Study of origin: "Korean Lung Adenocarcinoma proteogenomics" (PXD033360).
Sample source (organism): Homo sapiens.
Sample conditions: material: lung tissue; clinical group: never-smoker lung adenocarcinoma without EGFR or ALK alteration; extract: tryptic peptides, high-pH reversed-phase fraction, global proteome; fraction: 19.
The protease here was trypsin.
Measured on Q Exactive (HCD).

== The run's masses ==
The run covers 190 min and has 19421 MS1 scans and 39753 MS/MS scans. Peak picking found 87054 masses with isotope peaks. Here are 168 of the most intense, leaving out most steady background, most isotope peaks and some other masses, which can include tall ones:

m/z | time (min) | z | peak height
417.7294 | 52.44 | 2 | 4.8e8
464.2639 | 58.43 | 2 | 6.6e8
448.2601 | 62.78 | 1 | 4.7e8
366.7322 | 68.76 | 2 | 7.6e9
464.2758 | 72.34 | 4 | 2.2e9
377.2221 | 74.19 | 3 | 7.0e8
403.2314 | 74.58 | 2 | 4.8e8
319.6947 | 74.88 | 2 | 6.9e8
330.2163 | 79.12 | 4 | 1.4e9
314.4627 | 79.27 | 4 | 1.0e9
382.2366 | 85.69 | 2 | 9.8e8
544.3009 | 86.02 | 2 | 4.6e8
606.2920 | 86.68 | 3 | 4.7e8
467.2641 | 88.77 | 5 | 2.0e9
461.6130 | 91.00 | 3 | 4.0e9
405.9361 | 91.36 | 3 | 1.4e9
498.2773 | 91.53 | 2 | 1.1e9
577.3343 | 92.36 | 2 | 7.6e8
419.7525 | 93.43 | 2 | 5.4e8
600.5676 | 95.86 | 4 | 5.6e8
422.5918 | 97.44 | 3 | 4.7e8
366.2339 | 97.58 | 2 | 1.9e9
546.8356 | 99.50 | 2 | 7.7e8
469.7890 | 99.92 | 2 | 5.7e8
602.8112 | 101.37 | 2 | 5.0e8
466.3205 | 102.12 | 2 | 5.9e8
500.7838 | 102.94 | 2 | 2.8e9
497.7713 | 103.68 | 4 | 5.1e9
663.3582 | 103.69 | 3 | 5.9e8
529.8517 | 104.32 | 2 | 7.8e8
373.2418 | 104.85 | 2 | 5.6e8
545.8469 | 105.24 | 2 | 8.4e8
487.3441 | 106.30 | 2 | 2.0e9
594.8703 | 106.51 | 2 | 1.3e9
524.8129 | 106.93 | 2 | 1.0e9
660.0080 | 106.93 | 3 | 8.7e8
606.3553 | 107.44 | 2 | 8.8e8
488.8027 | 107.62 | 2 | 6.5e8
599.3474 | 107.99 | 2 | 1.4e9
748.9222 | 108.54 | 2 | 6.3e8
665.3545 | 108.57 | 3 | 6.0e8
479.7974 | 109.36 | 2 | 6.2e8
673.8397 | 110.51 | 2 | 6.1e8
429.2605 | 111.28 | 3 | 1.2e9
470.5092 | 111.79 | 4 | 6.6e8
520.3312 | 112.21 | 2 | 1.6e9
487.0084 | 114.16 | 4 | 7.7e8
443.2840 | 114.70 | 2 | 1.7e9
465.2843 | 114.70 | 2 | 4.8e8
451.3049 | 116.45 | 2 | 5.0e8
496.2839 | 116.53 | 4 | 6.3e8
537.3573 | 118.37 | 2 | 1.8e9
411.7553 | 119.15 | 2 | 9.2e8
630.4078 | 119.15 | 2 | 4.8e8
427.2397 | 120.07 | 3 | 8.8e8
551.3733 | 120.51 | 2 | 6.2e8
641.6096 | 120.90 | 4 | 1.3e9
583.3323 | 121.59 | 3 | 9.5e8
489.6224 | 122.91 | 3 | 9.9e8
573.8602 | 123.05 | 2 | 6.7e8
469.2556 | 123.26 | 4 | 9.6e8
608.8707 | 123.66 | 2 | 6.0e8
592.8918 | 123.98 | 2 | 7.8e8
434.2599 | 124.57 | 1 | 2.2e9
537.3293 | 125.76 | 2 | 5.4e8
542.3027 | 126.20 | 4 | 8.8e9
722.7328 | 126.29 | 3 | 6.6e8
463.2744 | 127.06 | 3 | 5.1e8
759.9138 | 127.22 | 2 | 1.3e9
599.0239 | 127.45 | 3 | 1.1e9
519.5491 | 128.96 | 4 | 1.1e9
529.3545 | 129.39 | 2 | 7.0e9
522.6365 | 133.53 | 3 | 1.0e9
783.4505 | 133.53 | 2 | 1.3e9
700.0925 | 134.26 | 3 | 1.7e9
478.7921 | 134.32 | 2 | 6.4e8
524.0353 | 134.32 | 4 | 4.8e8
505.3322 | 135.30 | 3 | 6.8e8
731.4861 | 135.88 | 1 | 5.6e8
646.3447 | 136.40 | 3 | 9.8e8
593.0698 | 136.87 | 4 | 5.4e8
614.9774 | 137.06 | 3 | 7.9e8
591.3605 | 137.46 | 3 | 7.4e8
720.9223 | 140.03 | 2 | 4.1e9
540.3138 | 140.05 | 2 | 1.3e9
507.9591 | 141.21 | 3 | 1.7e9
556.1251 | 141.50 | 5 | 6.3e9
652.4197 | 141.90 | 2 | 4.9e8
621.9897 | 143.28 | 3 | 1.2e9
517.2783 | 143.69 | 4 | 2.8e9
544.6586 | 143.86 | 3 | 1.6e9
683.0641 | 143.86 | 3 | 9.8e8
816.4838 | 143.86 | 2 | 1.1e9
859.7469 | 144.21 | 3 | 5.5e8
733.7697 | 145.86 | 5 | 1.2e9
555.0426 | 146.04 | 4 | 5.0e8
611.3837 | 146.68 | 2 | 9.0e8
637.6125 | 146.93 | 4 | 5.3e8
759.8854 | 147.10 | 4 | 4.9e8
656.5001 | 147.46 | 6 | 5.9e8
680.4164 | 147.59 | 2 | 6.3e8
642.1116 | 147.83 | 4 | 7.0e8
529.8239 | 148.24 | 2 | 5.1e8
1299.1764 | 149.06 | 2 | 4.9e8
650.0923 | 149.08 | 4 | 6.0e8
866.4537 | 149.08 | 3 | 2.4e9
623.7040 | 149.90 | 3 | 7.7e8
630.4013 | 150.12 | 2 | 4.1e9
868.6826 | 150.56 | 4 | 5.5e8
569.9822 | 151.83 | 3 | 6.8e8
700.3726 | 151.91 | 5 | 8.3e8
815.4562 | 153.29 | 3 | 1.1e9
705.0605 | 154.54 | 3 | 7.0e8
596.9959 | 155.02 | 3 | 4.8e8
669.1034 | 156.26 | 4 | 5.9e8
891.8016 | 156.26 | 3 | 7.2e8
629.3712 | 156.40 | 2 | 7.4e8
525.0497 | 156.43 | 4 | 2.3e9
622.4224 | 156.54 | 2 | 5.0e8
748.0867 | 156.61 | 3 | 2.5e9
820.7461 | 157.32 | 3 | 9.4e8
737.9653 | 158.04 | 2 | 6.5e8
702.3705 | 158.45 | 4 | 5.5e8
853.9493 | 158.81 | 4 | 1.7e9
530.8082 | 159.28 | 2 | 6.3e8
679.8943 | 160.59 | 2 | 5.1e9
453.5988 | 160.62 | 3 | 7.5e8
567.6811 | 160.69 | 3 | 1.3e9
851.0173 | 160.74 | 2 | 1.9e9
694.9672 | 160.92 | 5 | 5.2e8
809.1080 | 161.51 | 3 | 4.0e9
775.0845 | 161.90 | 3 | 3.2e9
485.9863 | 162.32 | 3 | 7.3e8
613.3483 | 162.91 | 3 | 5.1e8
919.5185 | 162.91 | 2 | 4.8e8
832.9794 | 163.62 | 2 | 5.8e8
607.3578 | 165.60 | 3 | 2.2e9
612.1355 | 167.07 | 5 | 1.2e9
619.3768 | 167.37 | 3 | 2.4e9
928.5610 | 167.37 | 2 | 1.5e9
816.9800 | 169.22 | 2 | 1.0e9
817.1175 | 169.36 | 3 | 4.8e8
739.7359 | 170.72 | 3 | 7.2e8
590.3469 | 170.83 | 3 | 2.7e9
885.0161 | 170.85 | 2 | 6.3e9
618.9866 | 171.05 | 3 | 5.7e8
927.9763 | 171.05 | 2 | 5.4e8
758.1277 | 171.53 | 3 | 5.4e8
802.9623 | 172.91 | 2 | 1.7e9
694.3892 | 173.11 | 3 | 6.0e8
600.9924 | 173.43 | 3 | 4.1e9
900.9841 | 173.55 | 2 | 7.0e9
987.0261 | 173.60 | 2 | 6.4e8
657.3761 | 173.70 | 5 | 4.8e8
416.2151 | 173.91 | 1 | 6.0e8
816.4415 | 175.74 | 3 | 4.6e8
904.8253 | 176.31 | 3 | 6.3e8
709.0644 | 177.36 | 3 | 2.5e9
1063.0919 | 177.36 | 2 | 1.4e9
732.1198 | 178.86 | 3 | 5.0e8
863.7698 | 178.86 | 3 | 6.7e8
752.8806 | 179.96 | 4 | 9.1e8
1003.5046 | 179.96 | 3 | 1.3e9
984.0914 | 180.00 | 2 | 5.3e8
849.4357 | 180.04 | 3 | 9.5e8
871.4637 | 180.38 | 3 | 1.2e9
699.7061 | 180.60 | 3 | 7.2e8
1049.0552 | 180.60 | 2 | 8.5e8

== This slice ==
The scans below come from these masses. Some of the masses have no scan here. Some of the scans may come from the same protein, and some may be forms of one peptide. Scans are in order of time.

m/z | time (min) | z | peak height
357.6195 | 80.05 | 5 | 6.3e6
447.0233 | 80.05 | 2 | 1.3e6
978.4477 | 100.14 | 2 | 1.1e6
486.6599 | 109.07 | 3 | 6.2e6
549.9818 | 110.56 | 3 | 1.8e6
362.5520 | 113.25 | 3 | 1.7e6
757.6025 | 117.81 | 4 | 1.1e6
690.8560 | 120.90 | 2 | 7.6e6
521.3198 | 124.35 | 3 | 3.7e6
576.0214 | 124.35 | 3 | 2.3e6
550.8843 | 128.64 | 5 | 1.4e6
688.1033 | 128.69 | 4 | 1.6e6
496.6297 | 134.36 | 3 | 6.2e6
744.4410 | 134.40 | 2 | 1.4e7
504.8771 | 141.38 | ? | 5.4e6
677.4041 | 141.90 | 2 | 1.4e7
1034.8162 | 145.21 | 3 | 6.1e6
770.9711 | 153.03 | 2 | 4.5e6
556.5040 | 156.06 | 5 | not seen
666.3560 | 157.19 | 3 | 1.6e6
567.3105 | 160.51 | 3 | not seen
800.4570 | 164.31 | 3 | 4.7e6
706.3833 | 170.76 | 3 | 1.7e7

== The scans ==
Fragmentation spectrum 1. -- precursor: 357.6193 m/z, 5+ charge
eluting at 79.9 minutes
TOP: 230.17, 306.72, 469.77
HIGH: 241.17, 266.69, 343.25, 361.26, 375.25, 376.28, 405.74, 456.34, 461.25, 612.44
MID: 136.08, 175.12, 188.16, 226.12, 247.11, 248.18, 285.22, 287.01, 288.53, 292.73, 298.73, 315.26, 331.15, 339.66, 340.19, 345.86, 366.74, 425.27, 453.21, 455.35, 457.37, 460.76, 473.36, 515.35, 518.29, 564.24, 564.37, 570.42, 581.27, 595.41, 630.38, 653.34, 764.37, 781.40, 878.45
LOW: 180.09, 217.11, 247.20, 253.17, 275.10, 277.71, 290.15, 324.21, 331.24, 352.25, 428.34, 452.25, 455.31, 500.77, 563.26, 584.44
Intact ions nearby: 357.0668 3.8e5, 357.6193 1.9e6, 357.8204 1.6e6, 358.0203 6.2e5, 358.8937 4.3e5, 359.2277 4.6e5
Ion assignments: 136.08: imm(Y); 226.12: internal PQ; 230.17: cleaved tag; 266.69: y2++; 306.72: b3++; 315.26: a1+; 324.21: y3++; 343.25: b1+; 345.86: y6+++; 366.74: b4-NH3++; 375.25: b4++; 376.28: y1+; 405.74: y4++; 428.34: a2+; 456.34: b2+; 460.76: y5-H2O++; 461.25: y5-NH3++; 469.77: y5++; 515.35: y2-NH3+; 518.29: y6++; 563.26: internal QYDR; 584.44: a3+; 595.41: b3-NH3+; 612.44: b3+; 630.38: y3-NH3+
Proposed peptide: [TMT6plex]-IIRHPQYDRK[TMT6plex] (confidence 99%)

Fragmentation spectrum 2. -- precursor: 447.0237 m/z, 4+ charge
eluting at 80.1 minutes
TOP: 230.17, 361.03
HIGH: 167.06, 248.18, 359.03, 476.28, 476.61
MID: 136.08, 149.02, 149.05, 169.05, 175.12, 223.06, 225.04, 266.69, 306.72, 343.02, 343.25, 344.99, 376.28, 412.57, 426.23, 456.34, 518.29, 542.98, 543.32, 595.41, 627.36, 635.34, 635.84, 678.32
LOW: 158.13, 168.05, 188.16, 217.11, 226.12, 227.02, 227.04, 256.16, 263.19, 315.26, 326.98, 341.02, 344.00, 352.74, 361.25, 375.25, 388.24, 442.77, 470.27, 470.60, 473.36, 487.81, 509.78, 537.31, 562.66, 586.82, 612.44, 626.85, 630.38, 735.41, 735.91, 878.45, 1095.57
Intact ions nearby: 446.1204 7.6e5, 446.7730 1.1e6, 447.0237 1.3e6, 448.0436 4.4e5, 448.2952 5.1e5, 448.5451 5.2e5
Ion assignments: 136.08: imm(Y); 230.17: cleaved tag; 266.69: y2++; 306.72: b3++; 315.26: a1+; 343.25: b1+; 375.25: b4++; 376.28: y1+; 456.34: b2+; 470.27: b9+++; 470.60: b9+++ isotope; 487.81: b6++; 509.78: y6-NH3++; 518.29: y6++; 586.82: y7++; 595.41: b3-NH3+; 612.44: b3+; 626.85: b8++; 627.36: b8++ isotope; 630.38: y3-NH3+
Proposed peptide: [TMT6plex]-IIRHPQYDRK[TMT6plex] selected as M+1 (confidence 99%)

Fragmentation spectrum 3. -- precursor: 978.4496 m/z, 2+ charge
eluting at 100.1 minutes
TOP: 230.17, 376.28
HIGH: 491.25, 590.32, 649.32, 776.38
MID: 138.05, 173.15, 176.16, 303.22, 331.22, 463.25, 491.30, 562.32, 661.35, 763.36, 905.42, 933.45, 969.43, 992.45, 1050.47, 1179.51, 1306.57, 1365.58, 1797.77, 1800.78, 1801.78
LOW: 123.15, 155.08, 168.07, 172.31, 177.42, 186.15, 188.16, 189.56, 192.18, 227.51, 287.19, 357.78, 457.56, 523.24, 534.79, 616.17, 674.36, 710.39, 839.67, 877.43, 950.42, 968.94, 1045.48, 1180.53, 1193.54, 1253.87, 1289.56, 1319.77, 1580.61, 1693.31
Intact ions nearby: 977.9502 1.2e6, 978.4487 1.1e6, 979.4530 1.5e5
Ion assignments: none made
Proposed peptide: no peptide assigned

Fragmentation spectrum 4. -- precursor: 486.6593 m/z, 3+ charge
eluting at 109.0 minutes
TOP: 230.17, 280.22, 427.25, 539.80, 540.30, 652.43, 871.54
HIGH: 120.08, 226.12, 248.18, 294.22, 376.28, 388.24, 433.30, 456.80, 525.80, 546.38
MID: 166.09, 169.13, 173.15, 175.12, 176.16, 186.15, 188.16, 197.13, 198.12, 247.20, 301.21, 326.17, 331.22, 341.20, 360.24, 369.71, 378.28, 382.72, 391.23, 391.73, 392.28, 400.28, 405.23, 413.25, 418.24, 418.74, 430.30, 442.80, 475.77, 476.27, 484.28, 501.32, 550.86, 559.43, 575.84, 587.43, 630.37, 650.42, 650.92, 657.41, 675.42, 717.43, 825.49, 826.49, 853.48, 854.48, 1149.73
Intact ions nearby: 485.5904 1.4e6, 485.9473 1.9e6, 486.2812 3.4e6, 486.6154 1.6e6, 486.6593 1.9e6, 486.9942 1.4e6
Ion assignments: 230.17: cleaved tag; 294.22: b1++; 326.17: internal PVE; 376.28: y1+; 392.28: b3++; 433.30: y2+; 456.80: b4++; 546.38: y3+; 559.43: a1+; 587.43: b1+; 657.41: y4-H2O+; 675.42: y4+; 871.54: y6+
Proposed peptide: [TMT6plex]-K[TMT6plex]PVELGK[TMT6plex] (confidence 99%)

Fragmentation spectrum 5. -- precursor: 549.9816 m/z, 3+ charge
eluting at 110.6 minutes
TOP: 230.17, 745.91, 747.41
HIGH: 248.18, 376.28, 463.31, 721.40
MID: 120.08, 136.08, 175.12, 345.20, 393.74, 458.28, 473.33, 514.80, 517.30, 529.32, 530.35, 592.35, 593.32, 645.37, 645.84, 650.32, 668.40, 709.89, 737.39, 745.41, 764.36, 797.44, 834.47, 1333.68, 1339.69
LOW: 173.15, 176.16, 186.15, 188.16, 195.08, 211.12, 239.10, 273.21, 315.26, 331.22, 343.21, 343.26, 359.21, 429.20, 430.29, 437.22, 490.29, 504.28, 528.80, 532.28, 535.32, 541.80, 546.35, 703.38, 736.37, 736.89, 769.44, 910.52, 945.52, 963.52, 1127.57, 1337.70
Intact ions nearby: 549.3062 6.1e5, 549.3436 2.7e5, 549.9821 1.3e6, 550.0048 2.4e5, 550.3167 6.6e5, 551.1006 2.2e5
Ion assignments: 230.17: cleaved tag; 331.22: a1+; 343.21: b4++; 359.21: b1+; 376.28: y1+; 430.29: a2+; 458.28: b2+; 463.31: y2+; 528.80: b7++; 529.32: b3+; 592.35: y3+; 593.32: b8++; 645.37: y9++; 668.40: b4-NH3+; 703.38: y4-H2O+; 721.40: y4+; 797.44: b5-NH3+; 834.47: y5+; 910.52: b6-NH3+; 963.52: y6+
Proposed peptide: [TMT6plex]-EVARELEESK[TMT6plex] (confidence 99%)

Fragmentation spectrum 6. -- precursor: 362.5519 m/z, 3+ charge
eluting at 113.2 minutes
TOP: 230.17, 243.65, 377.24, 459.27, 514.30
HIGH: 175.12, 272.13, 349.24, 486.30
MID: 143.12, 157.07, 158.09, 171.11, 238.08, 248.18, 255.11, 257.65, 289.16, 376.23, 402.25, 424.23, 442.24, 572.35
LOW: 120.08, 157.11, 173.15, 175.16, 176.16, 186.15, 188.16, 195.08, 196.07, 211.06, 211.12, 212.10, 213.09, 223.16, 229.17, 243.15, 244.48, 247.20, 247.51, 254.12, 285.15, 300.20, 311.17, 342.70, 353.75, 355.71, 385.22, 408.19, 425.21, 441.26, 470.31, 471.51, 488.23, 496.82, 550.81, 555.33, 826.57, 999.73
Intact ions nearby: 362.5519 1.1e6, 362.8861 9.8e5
Ion assignments: 120.08: imm(F); 143.12: internal IG-CO; 157.11: y1-H2O+; 158.09: y1-NH3+; 171.11: internal IG; 175.12: y1+; 230.17: cleaved tag; 257.65: b2++; 272.13: y2-NH3+; 285.15: internal GIN; 289.16: y2+; 342.70: b4++; 349.24: a1+; 377.24: b1+; 385.22: y3-NH3+; 402.25: y3+; 441.26: y4-H2O+; 442.24: y4-NH3+; 459.27: y4+; 486.30: a2+; 514.30: b2+; 555.33: y5-NH3+; 572.35: y5+
Proposed peptide: [TMT6plex]-FHIGINR (confidence 50%); alternatively [TMT6plex]-FHLGINR (confidence 50%)
I/L variants: identical fragment masses.

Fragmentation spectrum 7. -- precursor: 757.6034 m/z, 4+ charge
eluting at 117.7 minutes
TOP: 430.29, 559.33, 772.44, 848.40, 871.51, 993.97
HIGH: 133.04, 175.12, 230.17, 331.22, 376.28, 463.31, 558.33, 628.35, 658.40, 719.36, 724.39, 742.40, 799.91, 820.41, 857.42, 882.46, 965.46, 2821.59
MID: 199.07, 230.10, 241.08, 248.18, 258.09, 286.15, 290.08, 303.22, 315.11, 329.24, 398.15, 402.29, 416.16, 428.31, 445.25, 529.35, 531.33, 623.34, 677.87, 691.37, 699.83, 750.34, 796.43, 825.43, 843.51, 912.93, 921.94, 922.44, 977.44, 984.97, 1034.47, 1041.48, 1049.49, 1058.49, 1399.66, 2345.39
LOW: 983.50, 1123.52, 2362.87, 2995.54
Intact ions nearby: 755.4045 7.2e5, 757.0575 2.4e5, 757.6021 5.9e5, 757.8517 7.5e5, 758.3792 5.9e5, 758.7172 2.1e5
Ion assignments: 133.04: imm(C(cam)); 175.12: y1+; 230.17: cleaved tag; 286.15: y2-NH3+; 303.22: a1+; 331.22: b1+; 402.29: a2+; 430.29: b2+; 445.25: y4+; 531.33: a3+; 558.33: y5+; 559.33: b3+; 691.37: a4+; 719.36: b4+; 820.41: a5+; 848.40: b5+; 977.44: b6+; 1034.47: b7+
Proposed peptide: [TMT6plex]-TVEC[Carbamidomethyl]EEGSEDDESLREM[Oxidation]VELAAQR (confidence 90%)

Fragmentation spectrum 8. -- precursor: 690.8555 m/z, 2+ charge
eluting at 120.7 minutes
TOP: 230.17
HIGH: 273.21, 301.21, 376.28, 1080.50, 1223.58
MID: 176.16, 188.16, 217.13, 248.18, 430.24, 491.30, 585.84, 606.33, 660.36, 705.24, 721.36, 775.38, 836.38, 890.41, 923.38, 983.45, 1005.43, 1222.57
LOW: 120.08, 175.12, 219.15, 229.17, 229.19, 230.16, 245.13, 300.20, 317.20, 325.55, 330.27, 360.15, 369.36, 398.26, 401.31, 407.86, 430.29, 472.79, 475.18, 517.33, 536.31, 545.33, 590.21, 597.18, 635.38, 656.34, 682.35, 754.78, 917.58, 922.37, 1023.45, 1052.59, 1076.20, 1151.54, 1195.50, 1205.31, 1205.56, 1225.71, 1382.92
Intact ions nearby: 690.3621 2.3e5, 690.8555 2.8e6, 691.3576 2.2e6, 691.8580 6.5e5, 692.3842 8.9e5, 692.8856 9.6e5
Ion assignments: 120.08: imm(F); 217.13: internal PF-CO; 230.17: cleaved tag; 245.13: internal PF; 273.21: a1+; 301.21: b1+; 360.15: internal PFD; 376.28: y1+; 398.26: b2+; 475.18: internal PFDD; 491.30: y2+; 517.33: a3+; 545.33: b3+; 590.21: internal PFDDD; 606.33: y3+; 660.36: b4+; 682.35: precursor-NH3++; 705.24: internal PFDDDD; 721.36: y4+; 775.38: b5+; 836.38: y5+; 890.41: b6+; 983.45: y6+; 1005.43: b7+; 1080.50: y7+
Proposed peptide: [TMT6plex]-APFDDDDK[TMT6plex] (confidence 99%)

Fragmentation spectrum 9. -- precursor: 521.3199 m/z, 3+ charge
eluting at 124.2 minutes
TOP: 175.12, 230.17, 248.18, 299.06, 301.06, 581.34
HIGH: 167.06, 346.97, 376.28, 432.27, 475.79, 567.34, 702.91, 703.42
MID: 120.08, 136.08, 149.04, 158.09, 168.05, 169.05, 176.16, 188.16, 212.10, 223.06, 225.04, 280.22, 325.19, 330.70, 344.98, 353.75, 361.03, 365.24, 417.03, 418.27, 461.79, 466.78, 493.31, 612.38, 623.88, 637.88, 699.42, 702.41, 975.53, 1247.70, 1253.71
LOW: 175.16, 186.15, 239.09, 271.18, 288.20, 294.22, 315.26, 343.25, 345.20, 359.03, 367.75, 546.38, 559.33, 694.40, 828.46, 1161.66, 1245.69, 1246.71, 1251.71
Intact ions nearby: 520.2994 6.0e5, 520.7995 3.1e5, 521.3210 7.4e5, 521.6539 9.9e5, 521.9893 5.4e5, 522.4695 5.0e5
Ion assignments: 120.08: imm(F); 158.09: y1-NH3+; 175.12: y1+; 230.17: cleaved tag; 271.18: y2-NH3+; 288.20: y2+; 294.22: b1++; 325.19: internal PNI; 367.75: b2++; 432.27: b3++; 466.78: b4-H2O++; 475.79: b4++; 581.34: b6++; 612.38: y5+; 637.88: b7++; 699.42: y6+; 828.46: y7+; 975.53: y8+; 1161.66: b6+
Proposed peptide: [TMT6plex]-K[TMT6plex]FESPNILR (confidence 99%)

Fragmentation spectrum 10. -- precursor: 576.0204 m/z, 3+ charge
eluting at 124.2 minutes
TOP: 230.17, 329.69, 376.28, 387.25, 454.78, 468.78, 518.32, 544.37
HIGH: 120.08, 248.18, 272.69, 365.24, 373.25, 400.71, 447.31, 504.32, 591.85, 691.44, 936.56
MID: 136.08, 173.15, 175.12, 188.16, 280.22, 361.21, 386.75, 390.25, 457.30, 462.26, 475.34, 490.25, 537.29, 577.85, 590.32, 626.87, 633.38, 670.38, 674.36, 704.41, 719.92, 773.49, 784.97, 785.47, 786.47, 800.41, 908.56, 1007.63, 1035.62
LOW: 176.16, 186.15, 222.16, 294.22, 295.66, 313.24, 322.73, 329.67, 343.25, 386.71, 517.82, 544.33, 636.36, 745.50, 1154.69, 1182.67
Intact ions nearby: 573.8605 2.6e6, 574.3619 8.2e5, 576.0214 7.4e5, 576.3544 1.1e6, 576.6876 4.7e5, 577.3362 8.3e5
Ion assignments: 120.08: imm(F); 136.08: imm(Y); 230.17: cleaved tag; 272.69: y3++; 294.22: b1++; 322.73: b2++; 376.28: y1+; 387.25: b3++; 447.31: y2+; 468.78: b4++; 518.32: b5++; 544.37: y3+; 591.85: b6++; 691.44: y4+; 745.50: a3+; 773.49: b3+; 908.56: a4+; 936.56: b4+; 1007.63: a5+; 1035.62: b5+
Proposed peptide: [TMT6plex]-K[TMT6plex]GEYVFPAK[TMT6plex] (confidence 99%)

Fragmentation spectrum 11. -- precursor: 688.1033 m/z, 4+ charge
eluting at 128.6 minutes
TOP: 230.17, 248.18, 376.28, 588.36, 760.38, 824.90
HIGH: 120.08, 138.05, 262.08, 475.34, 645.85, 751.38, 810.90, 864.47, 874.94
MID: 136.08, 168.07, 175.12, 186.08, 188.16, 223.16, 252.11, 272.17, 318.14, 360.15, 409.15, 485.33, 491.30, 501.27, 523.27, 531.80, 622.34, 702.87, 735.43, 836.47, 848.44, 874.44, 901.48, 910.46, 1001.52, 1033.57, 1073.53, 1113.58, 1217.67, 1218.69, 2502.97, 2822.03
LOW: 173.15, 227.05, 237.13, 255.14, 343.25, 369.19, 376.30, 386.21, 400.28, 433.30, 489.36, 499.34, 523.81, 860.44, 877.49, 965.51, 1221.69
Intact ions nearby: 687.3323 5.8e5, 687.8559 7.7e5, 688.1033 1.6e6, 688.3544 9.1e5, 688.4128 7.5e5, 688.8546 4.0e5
Ion assignments: 136.08: imm(Y); 175.12: y1+; 230.17: cleaved tag; 255.14: y2-NH3+; 272.17: y2+; 369.19: y3-NH3+; 386.21: y3+; 485.33: b3+; 501.27: y8++; 523.27: y4+; 523.81: b7++; 622.34: y5+; 645.85: b9++; 702.87: b10++; 751.38: y6+; 760.38: b11++; 824.90: b12++; 864.47: y7+; 874.44: b13++; 874.94: b13++ isotope; 1001.52: y8+
Proposed peptide: [TMT6plex]-AALIREYEDNDEVHIEVHNPR selected as M+1 (confidence 99%)

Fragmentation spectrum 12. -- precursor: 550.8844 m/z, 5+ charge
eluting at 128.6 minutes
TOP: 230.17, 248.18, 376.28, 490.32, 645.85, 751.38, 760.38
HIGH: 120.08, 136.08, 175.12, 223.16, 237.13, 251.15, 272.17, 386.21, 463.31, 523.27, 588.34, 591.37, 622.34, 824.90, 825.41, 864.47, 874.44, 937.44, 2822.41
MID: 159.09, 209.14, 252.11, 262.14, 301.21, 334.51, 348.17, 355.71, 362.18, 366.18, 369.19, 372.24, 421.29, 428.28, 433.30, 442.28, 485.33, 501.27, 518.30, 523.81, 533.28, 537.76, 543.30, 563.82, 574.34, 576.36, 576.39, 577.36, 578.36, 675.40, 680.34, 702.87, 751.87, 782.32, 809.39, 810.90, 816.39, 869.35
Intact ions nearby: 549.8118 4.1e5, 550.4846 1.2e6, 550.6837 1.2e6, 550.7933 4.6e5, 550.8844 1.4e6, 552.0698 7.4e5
Ion assignments: 136.08: imm(Y); 175.12: y1+; 209.14: internal VH-CO; 223.16: internal HI-CO; 230.17: cleaved tag; 237.13: internal VH; 251.15: internal HI; 252.11: internal HN; 262.14: y4++; 272.17: y2+; 301.21: b1+; 334.51: y8+++; 348.17: internal EVH-H2O; 366.18: internal EVH; 369.19: y3-NH3+; 372.24: b2+; 386.21: y3+; 442.28: b6++; 485.33: b3+; 501.27: y8++; 523.27: y4+; 523.81: b7++; 588.34: b8++; 622.34: y5+; 645.85: b9++; 702.87: b10++; 751.38: y6+; 751.87: b11-NH3++; 760.38: b11++; 816.39: b12-NH3++; 824.90: b12++; 825.41: b12++ isotope; 864.47: y7+; 874.44: b13++
Proposed peptide: [TMT6plex]-AALIREYEDNDEVHIEVHNPR selected as M+2 (confidence 99%)

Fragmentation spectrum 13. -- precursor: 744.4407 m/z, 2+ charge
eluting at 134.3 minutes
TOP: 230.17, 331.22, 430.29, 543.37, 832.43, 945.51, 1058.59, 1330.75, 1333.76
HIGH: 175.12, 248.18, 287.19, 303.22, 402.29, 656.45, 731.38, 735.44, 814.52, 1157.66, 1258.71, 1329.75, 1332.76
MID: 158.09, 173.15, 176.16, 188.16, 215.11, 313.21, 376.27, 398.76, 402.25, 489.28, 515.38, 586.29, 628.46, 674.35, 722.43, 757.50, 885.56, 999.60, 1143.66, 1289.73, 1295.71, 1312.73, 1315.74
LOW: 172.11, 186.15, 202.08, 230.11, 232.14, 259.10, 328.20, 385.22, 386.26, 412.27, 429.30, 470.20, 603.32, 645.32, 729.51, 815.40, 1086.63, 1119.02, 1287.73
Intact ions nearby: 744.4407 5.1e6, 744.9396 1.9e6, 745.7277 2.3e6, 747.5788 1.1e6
Ion assignments: 158.09: y1-NH3+; 175.12: y1+; 202.08: internal NS; 215.11: y2-NH3+; 230.11: internal TGA; 230.17: cleaved tag; 232.14: y2+; 259.10: internal NSG; 303.22: a1+; 328.20: y3-NH3+; 331.22: b1+; 385.22: y4-NH3+; 402.25: y4+; 402.29: a2+; 412.27: b2-H2O+; 430.29: b2+; 489.28: y5+; 515.38: a3+; 543.37: b3+; 586.29: y6-NH3+; 603.32: y6+; 628.46: a4+; 656.45: b4+; 674.35: y7+; 729.51: a5+; 731.38: y8+; 735.44: precursor-H2O++; 757.50: b5+; 814.52: b6+; 815.40: y9-NH3+; 832.43: y9+; 885.56: b7+; 945.51: y10+; 999.60: b8+; 1058.59: y11+; 1086.63: b9+; 1143.66: b10+; 1157.66: y12+
Proposed peptide: [TMT6plex]-TVLITGANSGLGR (confidence 99%)

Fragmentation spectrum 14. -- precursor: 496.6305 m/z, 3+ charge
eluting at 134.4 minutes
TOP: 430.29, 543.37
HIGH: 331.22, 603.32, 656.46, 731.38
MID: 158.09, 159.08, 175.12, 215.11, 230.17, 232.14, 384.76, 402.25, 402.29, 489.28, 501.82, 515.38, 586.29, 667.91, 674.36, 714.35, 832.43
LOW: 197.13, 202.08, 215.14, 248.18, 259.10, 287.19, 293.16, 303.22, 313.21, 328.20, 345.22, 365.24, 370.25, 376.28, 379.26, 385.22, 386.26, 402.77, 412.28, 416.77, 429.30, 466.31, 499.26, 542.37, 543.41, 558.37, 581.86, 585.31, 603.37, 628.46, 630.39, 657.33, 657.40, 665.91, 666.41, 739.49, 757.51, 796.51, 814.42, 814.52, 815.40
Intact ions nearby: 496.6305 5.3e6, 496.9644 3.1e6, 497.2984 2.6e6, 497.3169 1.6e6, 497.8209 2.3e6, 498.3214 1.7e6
The same neutral mass as scan 13, in a different charge state and at about the same time. Recurring here: that scan's y1+, y2+, y4+, y5+, y6+, y7+, y8+ and y9+.
Ion assignments: 158.09: y1-NH3+; 159.08: internal TG; 175.12: y1+; 197.13: internal IT-H2O; 202.08: internal NS; 215.11: y2-NH3+; 215.14: internal IT; 230.17: cleaved tag; 232.14: y2+; 259.10: internal NSG; 293.16: y6-H2O++; 303.22: a1+; 328.20: y3-NH3+; 331.22: b1+; 345.22: y3+; 385.22: y4-NH3+; 402.25: y4+; 402.29: a2+; 412.28: b2-H2O+; 430.29: b2+; 489.28: y5+; 515.38: a3+; 543.37: b3+; 585.31: y6-H2O+; 586.29: y6-NH3+; 603.32: y6+; 628.46: a4+; 656.46: b4+; 657.33: y7-NH3+; 674.36: y7+; 714.35: y8-NH3+; 731.38: y8+; 739.49: b5-H2O+; 757.51: b5+; 796.51: b6-H2O+; 814.42: y9-H2O+; 814.52: b6+; 815.40: y9-NH3+; 832.43: y9+
Proposed peptide: [TMT6plex]-TVLITGANSGLGR (confidence 99%)

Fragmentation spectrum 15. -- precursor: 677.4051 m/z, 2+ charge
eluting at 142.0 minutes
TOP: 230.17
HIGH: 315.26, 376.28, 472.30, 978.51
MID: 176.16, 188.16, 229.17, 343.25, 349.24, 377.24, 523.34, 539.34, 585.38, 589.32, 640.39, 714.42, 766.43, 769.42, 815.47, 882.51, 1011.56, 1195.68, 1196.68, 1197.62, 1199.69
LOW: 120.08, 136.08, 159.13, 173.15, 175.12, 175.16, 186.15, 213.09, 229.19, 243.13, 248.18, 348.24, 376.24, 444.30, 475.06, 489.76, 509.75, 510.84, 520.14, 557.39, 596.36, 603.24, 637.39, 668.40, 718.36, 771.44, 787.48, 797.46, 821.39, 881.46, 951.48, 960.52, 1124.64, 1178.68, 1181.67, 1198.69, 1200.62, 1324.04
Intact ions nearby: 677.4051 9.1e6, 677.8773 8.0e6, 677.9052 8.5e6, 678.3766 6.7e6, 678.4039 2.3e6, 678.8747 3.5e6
Ion assignments: 136.08: imm(Y); 230.17: cleaved tag; 315.26: a1+; 343.25: b1+; 376.28: y1+; 444.30: a2+; 472.30: b2+; 539.34: y2+; 557.39: a3+; 585.38: b3+; 640.39: y3+; 668.40: precursor-H2O++; 714.42: b4+; 769.42: y4+; 797.46: b5-H2O+; 815.47: b5+; 882.51: y5+; 960.52: b6-H2O+; 1011.56: y6+
Proposed peptide: [TMT6plex]-IELETYK[TMT6plex] (confidence 99%)

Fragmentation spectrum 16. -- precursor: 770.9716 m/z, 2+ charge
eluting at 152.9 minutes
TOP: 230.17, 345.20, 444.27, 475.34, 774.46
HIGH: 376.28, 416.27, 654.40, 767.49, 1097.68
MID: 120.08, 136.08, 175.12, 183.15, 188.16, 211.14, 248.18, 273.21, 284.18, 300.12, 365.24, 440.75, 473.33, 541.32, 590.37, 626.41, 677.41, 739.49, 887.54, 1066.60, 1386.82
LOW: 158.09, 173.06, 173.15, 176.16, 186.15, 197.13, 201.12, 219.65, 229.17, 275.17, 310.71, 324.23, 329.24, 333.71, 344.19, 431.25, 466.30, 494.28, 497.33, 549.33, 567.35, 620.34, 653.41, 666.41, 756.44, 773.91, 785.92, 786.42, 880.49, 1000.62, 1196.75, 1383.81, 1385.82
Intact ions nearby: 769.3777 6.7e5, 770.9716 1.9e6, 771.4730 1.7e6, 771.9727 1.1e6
Ion assignments: 183.15: internal PL-CO; 197.13: internal VP; 211.14: internal PL; 230.17: cleaved tag; 300.12: internal PSD; 324.23: internal PLL; 345.20: b1+; 376.28: y1+; 416.27: a2+; 444.27: b2+; 475.34: y2+; 541.32: b3+; 590.37: y3+; 626.41: a4+; 654.40: b4+; 677.41: y4+; 739.49: a5+; 756.44: y5-H2O+; 767.49: b5+; 774.46: y5+; 887.54: y6+; 1000.62: y7+; 1066.60: b8+; 1097.68: y8+; 1196.75: y9+
Proposed peptide: [TMT6plex]-DVPLLPSDVK[TMT6plex] (confidence 99%)

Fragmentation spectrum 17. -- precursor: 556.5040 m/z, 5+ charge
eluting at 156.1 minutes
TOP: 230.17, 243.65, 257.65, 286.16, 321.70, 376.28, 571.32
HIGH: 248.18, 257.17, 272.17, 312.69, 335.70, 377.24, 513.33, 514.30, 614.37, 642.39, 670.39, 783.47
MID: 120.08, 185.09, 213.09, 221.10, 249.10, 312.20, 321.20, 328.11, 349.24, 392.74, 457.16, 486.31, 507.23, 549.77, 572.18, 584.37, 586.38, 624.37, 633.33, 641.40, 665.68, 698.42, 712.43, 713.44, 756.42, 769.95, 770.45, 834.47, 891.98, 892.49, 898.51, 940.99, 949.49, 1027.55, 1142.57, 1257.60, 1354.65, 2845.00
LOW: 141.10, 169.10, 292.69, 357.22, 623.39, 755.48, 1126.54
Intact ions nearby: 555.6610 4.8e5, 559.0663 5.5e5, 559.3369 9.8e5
Ion assignments: 120.08: imm(F); 185.09: internal PD-CO; 213.09: internal PD; 230.17: cleaved tag; 257.17: y2++; 257.65: b2++; 286.16: b3++; 312.69: y3-NH3++; 321.20: y3++; 321.70: y3++ isotope; 328.11: internal PDD; 335.70: b4++; 349.24: a1+; 376.28: y1+; 377.24: b1+; 457.16: internal PDDE; 486.31: a2+; 513.33: y2+; 514.30: b2+; 571.32: b3+; 572.18: internal PDDED; 623.39: y3-H2O+; 624.37: y3-NH3+; 633.33: y14+++; 641.40: y3+; 642.39: a4+; 665.68: y15+++; 670.39: b4+; 712.43: y10++; 755.48: a5+; 756.42: y4+; 769.95: y11++; 770.45: y11++ isotope; 783.47: b5+; 834.47: y12++; 891.98: y13++; 892.49: y13++ isotope; 949.49: y14++; 1354.65: b10+
Proposed peptide: [TMT6plex]-FHGVLPDDEDALRTLIDQHK[TMT6plex] selected as M+1 (confidence 99%)

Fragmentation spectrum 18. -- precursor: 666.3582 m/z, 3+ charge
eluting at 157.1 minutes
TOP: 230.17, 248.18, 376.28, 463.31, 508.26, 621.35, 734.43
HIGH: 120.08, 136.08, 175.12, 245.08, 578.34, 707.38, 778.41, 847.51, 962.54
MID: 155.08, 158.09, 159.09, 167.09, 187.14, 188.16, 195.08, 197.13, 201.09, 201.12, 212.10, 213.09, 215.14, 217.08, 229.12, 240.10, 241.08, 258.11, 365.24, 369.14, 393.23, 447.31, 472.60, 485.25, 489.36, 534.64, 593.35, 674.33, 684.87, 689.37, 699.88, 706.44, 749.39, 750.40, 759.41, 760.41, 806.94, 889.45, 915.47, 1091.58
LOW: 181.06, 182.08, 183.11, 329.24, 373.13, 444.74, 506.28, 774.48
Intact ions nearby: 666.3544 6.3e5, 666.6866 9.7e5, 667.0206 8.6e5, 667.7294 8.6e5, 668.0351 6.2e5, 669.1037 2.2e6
Ion assignments: 136.08: imm(Y); 201.09: internal AE; 201.12: internal DL-CO; 217.08: internal DE-CO; 229.12: internal DL; 230.17: cleaved tag; 240.10: internal EQ-H2O; 245.08: internal DE; 258.11: internal EQ; 365.24: a1+; 373.13: internal DEQ; 376.28: y1+; 393.23: b1+; 444.74: y6-H2O++; 463.31: y2+; 508.26: b2+; 578.34: y3+; 593.35: a3+; 621.35: b3+; 689.37: y4-H2O+; 706.44: a4+; 707.38: y4+; 734.43: b4+; 760.41: y5-H2O+; 778.41: y5+; 847.51: b5+; 889.45: y6-NH3+; 962.54: b6+; 1091.58: b7+
Proposed peptide: [TMT6plex]-YDLILDEQAEDSK[TMT6plex] (confidence 90%)

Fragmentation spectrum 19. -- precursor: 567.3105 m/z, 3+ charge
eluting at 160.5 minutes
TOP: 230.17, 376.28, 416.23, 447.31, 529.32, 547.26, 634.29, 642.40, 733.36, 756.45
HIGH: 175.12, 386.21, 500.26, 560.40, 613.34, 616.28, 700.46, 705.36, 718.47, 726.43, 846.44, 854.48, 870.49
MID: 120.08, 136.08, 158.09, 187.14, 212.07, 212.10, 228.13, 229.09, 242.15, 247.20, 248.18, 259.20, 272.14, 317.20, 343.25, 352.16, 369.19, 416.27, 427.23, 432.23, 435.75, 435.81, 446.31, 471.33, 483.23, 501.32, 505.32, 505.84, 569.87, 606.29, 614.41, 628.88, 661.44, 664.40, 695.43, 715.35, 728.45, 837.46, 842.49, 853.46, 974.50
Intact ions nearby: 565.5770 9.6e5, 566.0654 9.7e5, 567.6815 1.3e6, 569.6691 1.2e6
Ion assignments: 158.09: y1-NH3+; 175.12: y1+; 230.17: cleaved tag; 272.14: y2-NH3+; 317.20: b1+; 369.19: y3-NH3+; 386.21: y3+; 432.23: b2+; 483.23: y4-NH3+; 500.26: y4+; 547.26: b3+; 606.29: a4+; 613.34: y5+; 616.28: b4-H2O+; 634.29: b4+; 705.36: a5+; 715.35: b5-H2O+; 726.43: y6+; 733.36: b5+; 837.46: y7-NH3+; 846.44: b6+; 854.48: y7+; 974.50: b7+
Proposed peptide: [TMT6plex]-SDDSVIQLLNPNR (confidence 99%)
Apparently also in the isolation window: [TMT6plex]-ADLINNLGTIAK[TMT6plex] [z=3] - 376.28: y1+; 416.23: b2+; 447.31: y2+; 529.32: b3+; 560.40: y3+; 642.40: b4+; 661.44: y4+; 718.47: y5+; 756.45: b5+; 870.49: b6+

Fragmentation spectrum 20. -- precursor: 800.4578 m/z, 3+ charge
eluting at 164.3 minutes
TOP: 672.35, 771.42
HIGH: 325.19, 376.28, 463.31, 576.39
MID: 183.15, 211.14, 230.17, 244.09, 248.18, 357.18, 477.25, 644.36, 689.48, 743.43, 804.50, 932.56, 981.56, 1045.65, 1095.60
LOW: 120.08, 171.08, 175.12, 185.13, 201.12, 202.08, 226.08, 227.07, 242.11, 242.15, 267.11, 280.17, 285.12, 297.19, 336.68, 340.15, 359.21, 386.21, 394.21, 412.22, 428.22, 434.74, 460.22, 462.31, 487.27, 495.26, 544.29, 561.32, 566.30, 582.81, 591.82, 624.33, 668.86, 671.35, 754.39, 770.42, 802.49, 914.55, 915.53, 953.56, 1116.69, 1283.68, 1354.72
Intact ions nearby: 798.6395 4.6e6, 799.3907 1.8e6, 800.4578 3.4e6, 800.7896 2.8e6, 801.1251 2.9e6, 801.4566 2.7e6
Ion assignments: 183.15: internal PL-CO; 185.13: internal AL; 201.12: internal IS; 202.08: internal NS; 211.14: internal PL; 230.17: cleaved tag; 242.15: internal LQ; 244.09: internal QD; 325.19: internal QVP; 357.18: internal LQD; 359.21: b1+; 376.28: y1+; 412.22: internal PLNS; 428.22: internal ALQD; 463.31: y2+; 487.27: b2+; 544.29: b3+; 576.39: y3+; 644.36: a4+; 672.35: b4+; 689.48: y4+; 743.43: a5+; 754.39: b5-NH3+; 771.42: b5+; 804.50: y5+; 914.55: y6-H2O+; 915.53: y6-NH3+; 932.56: y6+; 953.56: a7+; 981.56: b7+; 1045.65: y7+; 1095.60: b8+; 1116.69: y8+; 1283.68: b10+; 1354.72: b11+
Proposed peptide: [TMT6plex]-EQGQVPLNSTALQDIISK[TMT6plex] (confidence 99%)

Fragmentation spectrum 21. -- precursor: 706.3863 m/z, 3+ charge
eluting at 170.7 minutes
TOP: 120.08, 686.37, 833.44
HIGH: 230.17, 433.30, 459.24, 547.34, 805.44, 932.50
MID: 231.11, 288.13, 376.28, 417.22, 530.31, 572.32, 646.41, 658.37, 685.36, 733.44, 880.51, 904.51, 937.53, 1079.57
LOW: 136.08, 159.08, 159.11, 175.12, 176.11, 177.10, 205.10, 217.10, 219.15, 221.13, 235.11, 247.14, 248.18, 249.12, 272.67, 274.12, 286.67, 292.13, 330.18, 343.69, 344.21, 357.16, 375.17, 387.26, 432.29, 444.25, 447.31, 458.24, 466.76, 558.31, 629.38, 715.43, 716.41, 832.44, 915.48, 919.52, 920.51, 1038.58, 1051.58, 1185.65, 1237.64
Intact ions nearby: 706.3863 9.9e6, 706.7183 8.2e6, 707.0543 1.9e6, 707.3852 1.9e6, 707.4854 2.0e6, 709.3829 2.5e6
Ion assignments: 120.08: imm(F); 159.08: internal TG; 177.10: internal GF-CO; 205.10: internal GF; 217.10: internal FS-H2O; 219.15: internal FV-CO; 221.13: internal FT-CO; 230.17: cleaved tag; 231.11: internal FT-H2O; 235.11: internal FS; 247.14: internal FV; 249.12: internal FT; 274.12: internal GFS-H2O; 292.13: internal GFS; 344.21: b2+; 376.28: y1+; 433.30: y2+; 459.24: b3+; 530.31: y3-NH3+; 547.34: y3+; 572.32: b4+; 629.38: y4-NH3+; 646.41: y4+; 658.37: a5+; 686.37: b5+; 715.43: y5-H2O+; 716.41: y5-NH3+; 733.44: y5+; 805.44: a6+; 833.44: b6+; 880.51: y6+; 904.51: a7+; 915.48: b7-NH3+; 919.52: y7-H2O+; 920.51: y7-NH3+; 932.50: b7+; 937.53: y7+; 1038.58: y8+; 1051.58: a8+; 1079.57: b8+; 1185.65: y9+; 1237.64: b10+
Proposed peptide: [TMT6plex]-GGDINFVFTGFSVNGK[TMT6plex] (confidence 99%)

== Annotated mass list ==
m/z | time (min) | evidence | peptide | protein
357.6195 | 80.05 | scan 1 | [TMT6plex]-IIRHPQYDRK[TMT6plex] | PRSS1
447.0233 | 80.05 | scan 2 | [TMT6plex]-IIRHPQYDRK[TMT6plex] selected as M+1 | PRSS1
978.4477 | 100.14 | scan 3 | no label | -
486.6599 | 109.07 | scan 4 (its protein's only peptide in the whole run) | [TMT6plex]-K[TMT6plex]PVELGK[TMT6plex] | GALM (rests on one peptide)
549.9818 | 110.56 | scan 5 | [TMT6plex]-EVARELEESK[TMT6plex] | AMPD3
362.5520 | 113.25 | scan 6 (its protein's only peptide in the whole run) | [TMT6plex]-FHIGINR (I or L uncertain) | FAM20A (or a close relative) (rests on one peptide)
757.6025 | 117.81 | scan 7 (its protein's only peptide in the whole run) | [TMT6plex]-TVEC[Carbamidomethyl]EEGSEDDESLREM[Oxidation]VELAAQR | CPSF3 (rests on one peptide)
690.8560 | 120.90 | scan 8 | [TMT6plex]-APFDDDDK[TMT6plex] | PRSS1 (or a close relative)
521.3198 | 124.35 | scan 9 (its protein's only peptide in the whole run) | [TMT6plex]-K[TMT6plex]FESPNILR | MLKL (rests on one peptide)
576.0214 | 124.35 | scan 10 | [TMT6plex]-K[TMT6plex]GEYVFPAK[TMT6plex] | MOV10
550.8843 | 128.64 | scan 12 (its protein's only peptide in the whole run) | [TMT6plex]-AALIREYEDNDEVHIEVHNPR selected as M+2 | CPSF3 (rests on one peptide)
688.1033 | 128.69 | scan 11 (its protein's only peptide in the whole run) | [TMT6plex]-AALIREYEDNDEVHIEVHNPR selected as M+1 | CPSF3 (rests on one peptide)
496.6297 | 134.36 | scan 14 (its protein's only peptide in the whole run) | [TMT6plex]-TVLITGANSGLGR | RDH14 (rests on one peptide)
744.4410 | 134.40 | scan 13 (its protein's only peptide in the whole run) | [TMT6plex]-TVLITGANSGLGR | RDH14 (rests on one peptide)
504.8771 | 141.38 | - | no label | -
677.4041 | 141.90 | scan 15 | [TMT6plex]-IELETYK[TMT6plex] | CCDC6
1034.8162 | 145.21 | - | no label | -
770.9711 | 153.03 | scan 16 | [TMT6plex]-DVPLLPSDVK[TMT6plex] | MOV10
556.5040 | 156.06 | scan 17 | [TMT6plex]-FHGVLPDDEDALRTLIDQHK[TMT6plex] selected as M+1 | DST
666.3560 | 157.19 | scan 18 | [TMT6plex]-YDLILDEQAEDSK[TMT6plex] | PPIL4
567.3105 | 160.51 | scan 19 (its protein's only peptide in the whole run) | [TMT6plex]-SDDSVIQLLNPNR | CADM1 (rests on one peptide)
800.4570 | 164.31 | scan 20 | [TMT6plex]-EQGQVPLNSTALQDIISK[TMT6plex] | DST
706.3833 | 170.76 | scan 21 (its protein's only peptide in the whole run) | [TMT6plex]-GGDINFVFTGFSVNGK[TMT6plex] | NOMO1 (or a close relative) (rests on one peptide)

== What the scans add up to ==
- Scans 1, 2 and 8: 2 peptides of Serine protease 1 (PRSS1, P07477). These scans cover residues 16-23 and 93-102 of its 247 residues. 1 of the peptides could also come from a close relative.
- Scans 7, 11 and 12: 2 peptides of Cleavage and polyadenylation specificity factor subunit 3 (CPSF3, Q9UKF6). These scans cover residues 429-449 and 652-675 of its 684 residues.
- Scans 10 and 16: 2 peptides of Helicase MOV-10 (MOV10, Q9HCE1). These scans cover residues 480-489 and 602-610 of its 1003 residues.
- Scans 17 and 20: 2 peptides of Dystonin (DST, Q03001). These scans cover residues 4182-4199 and 6947-6966 of its 7570 residues.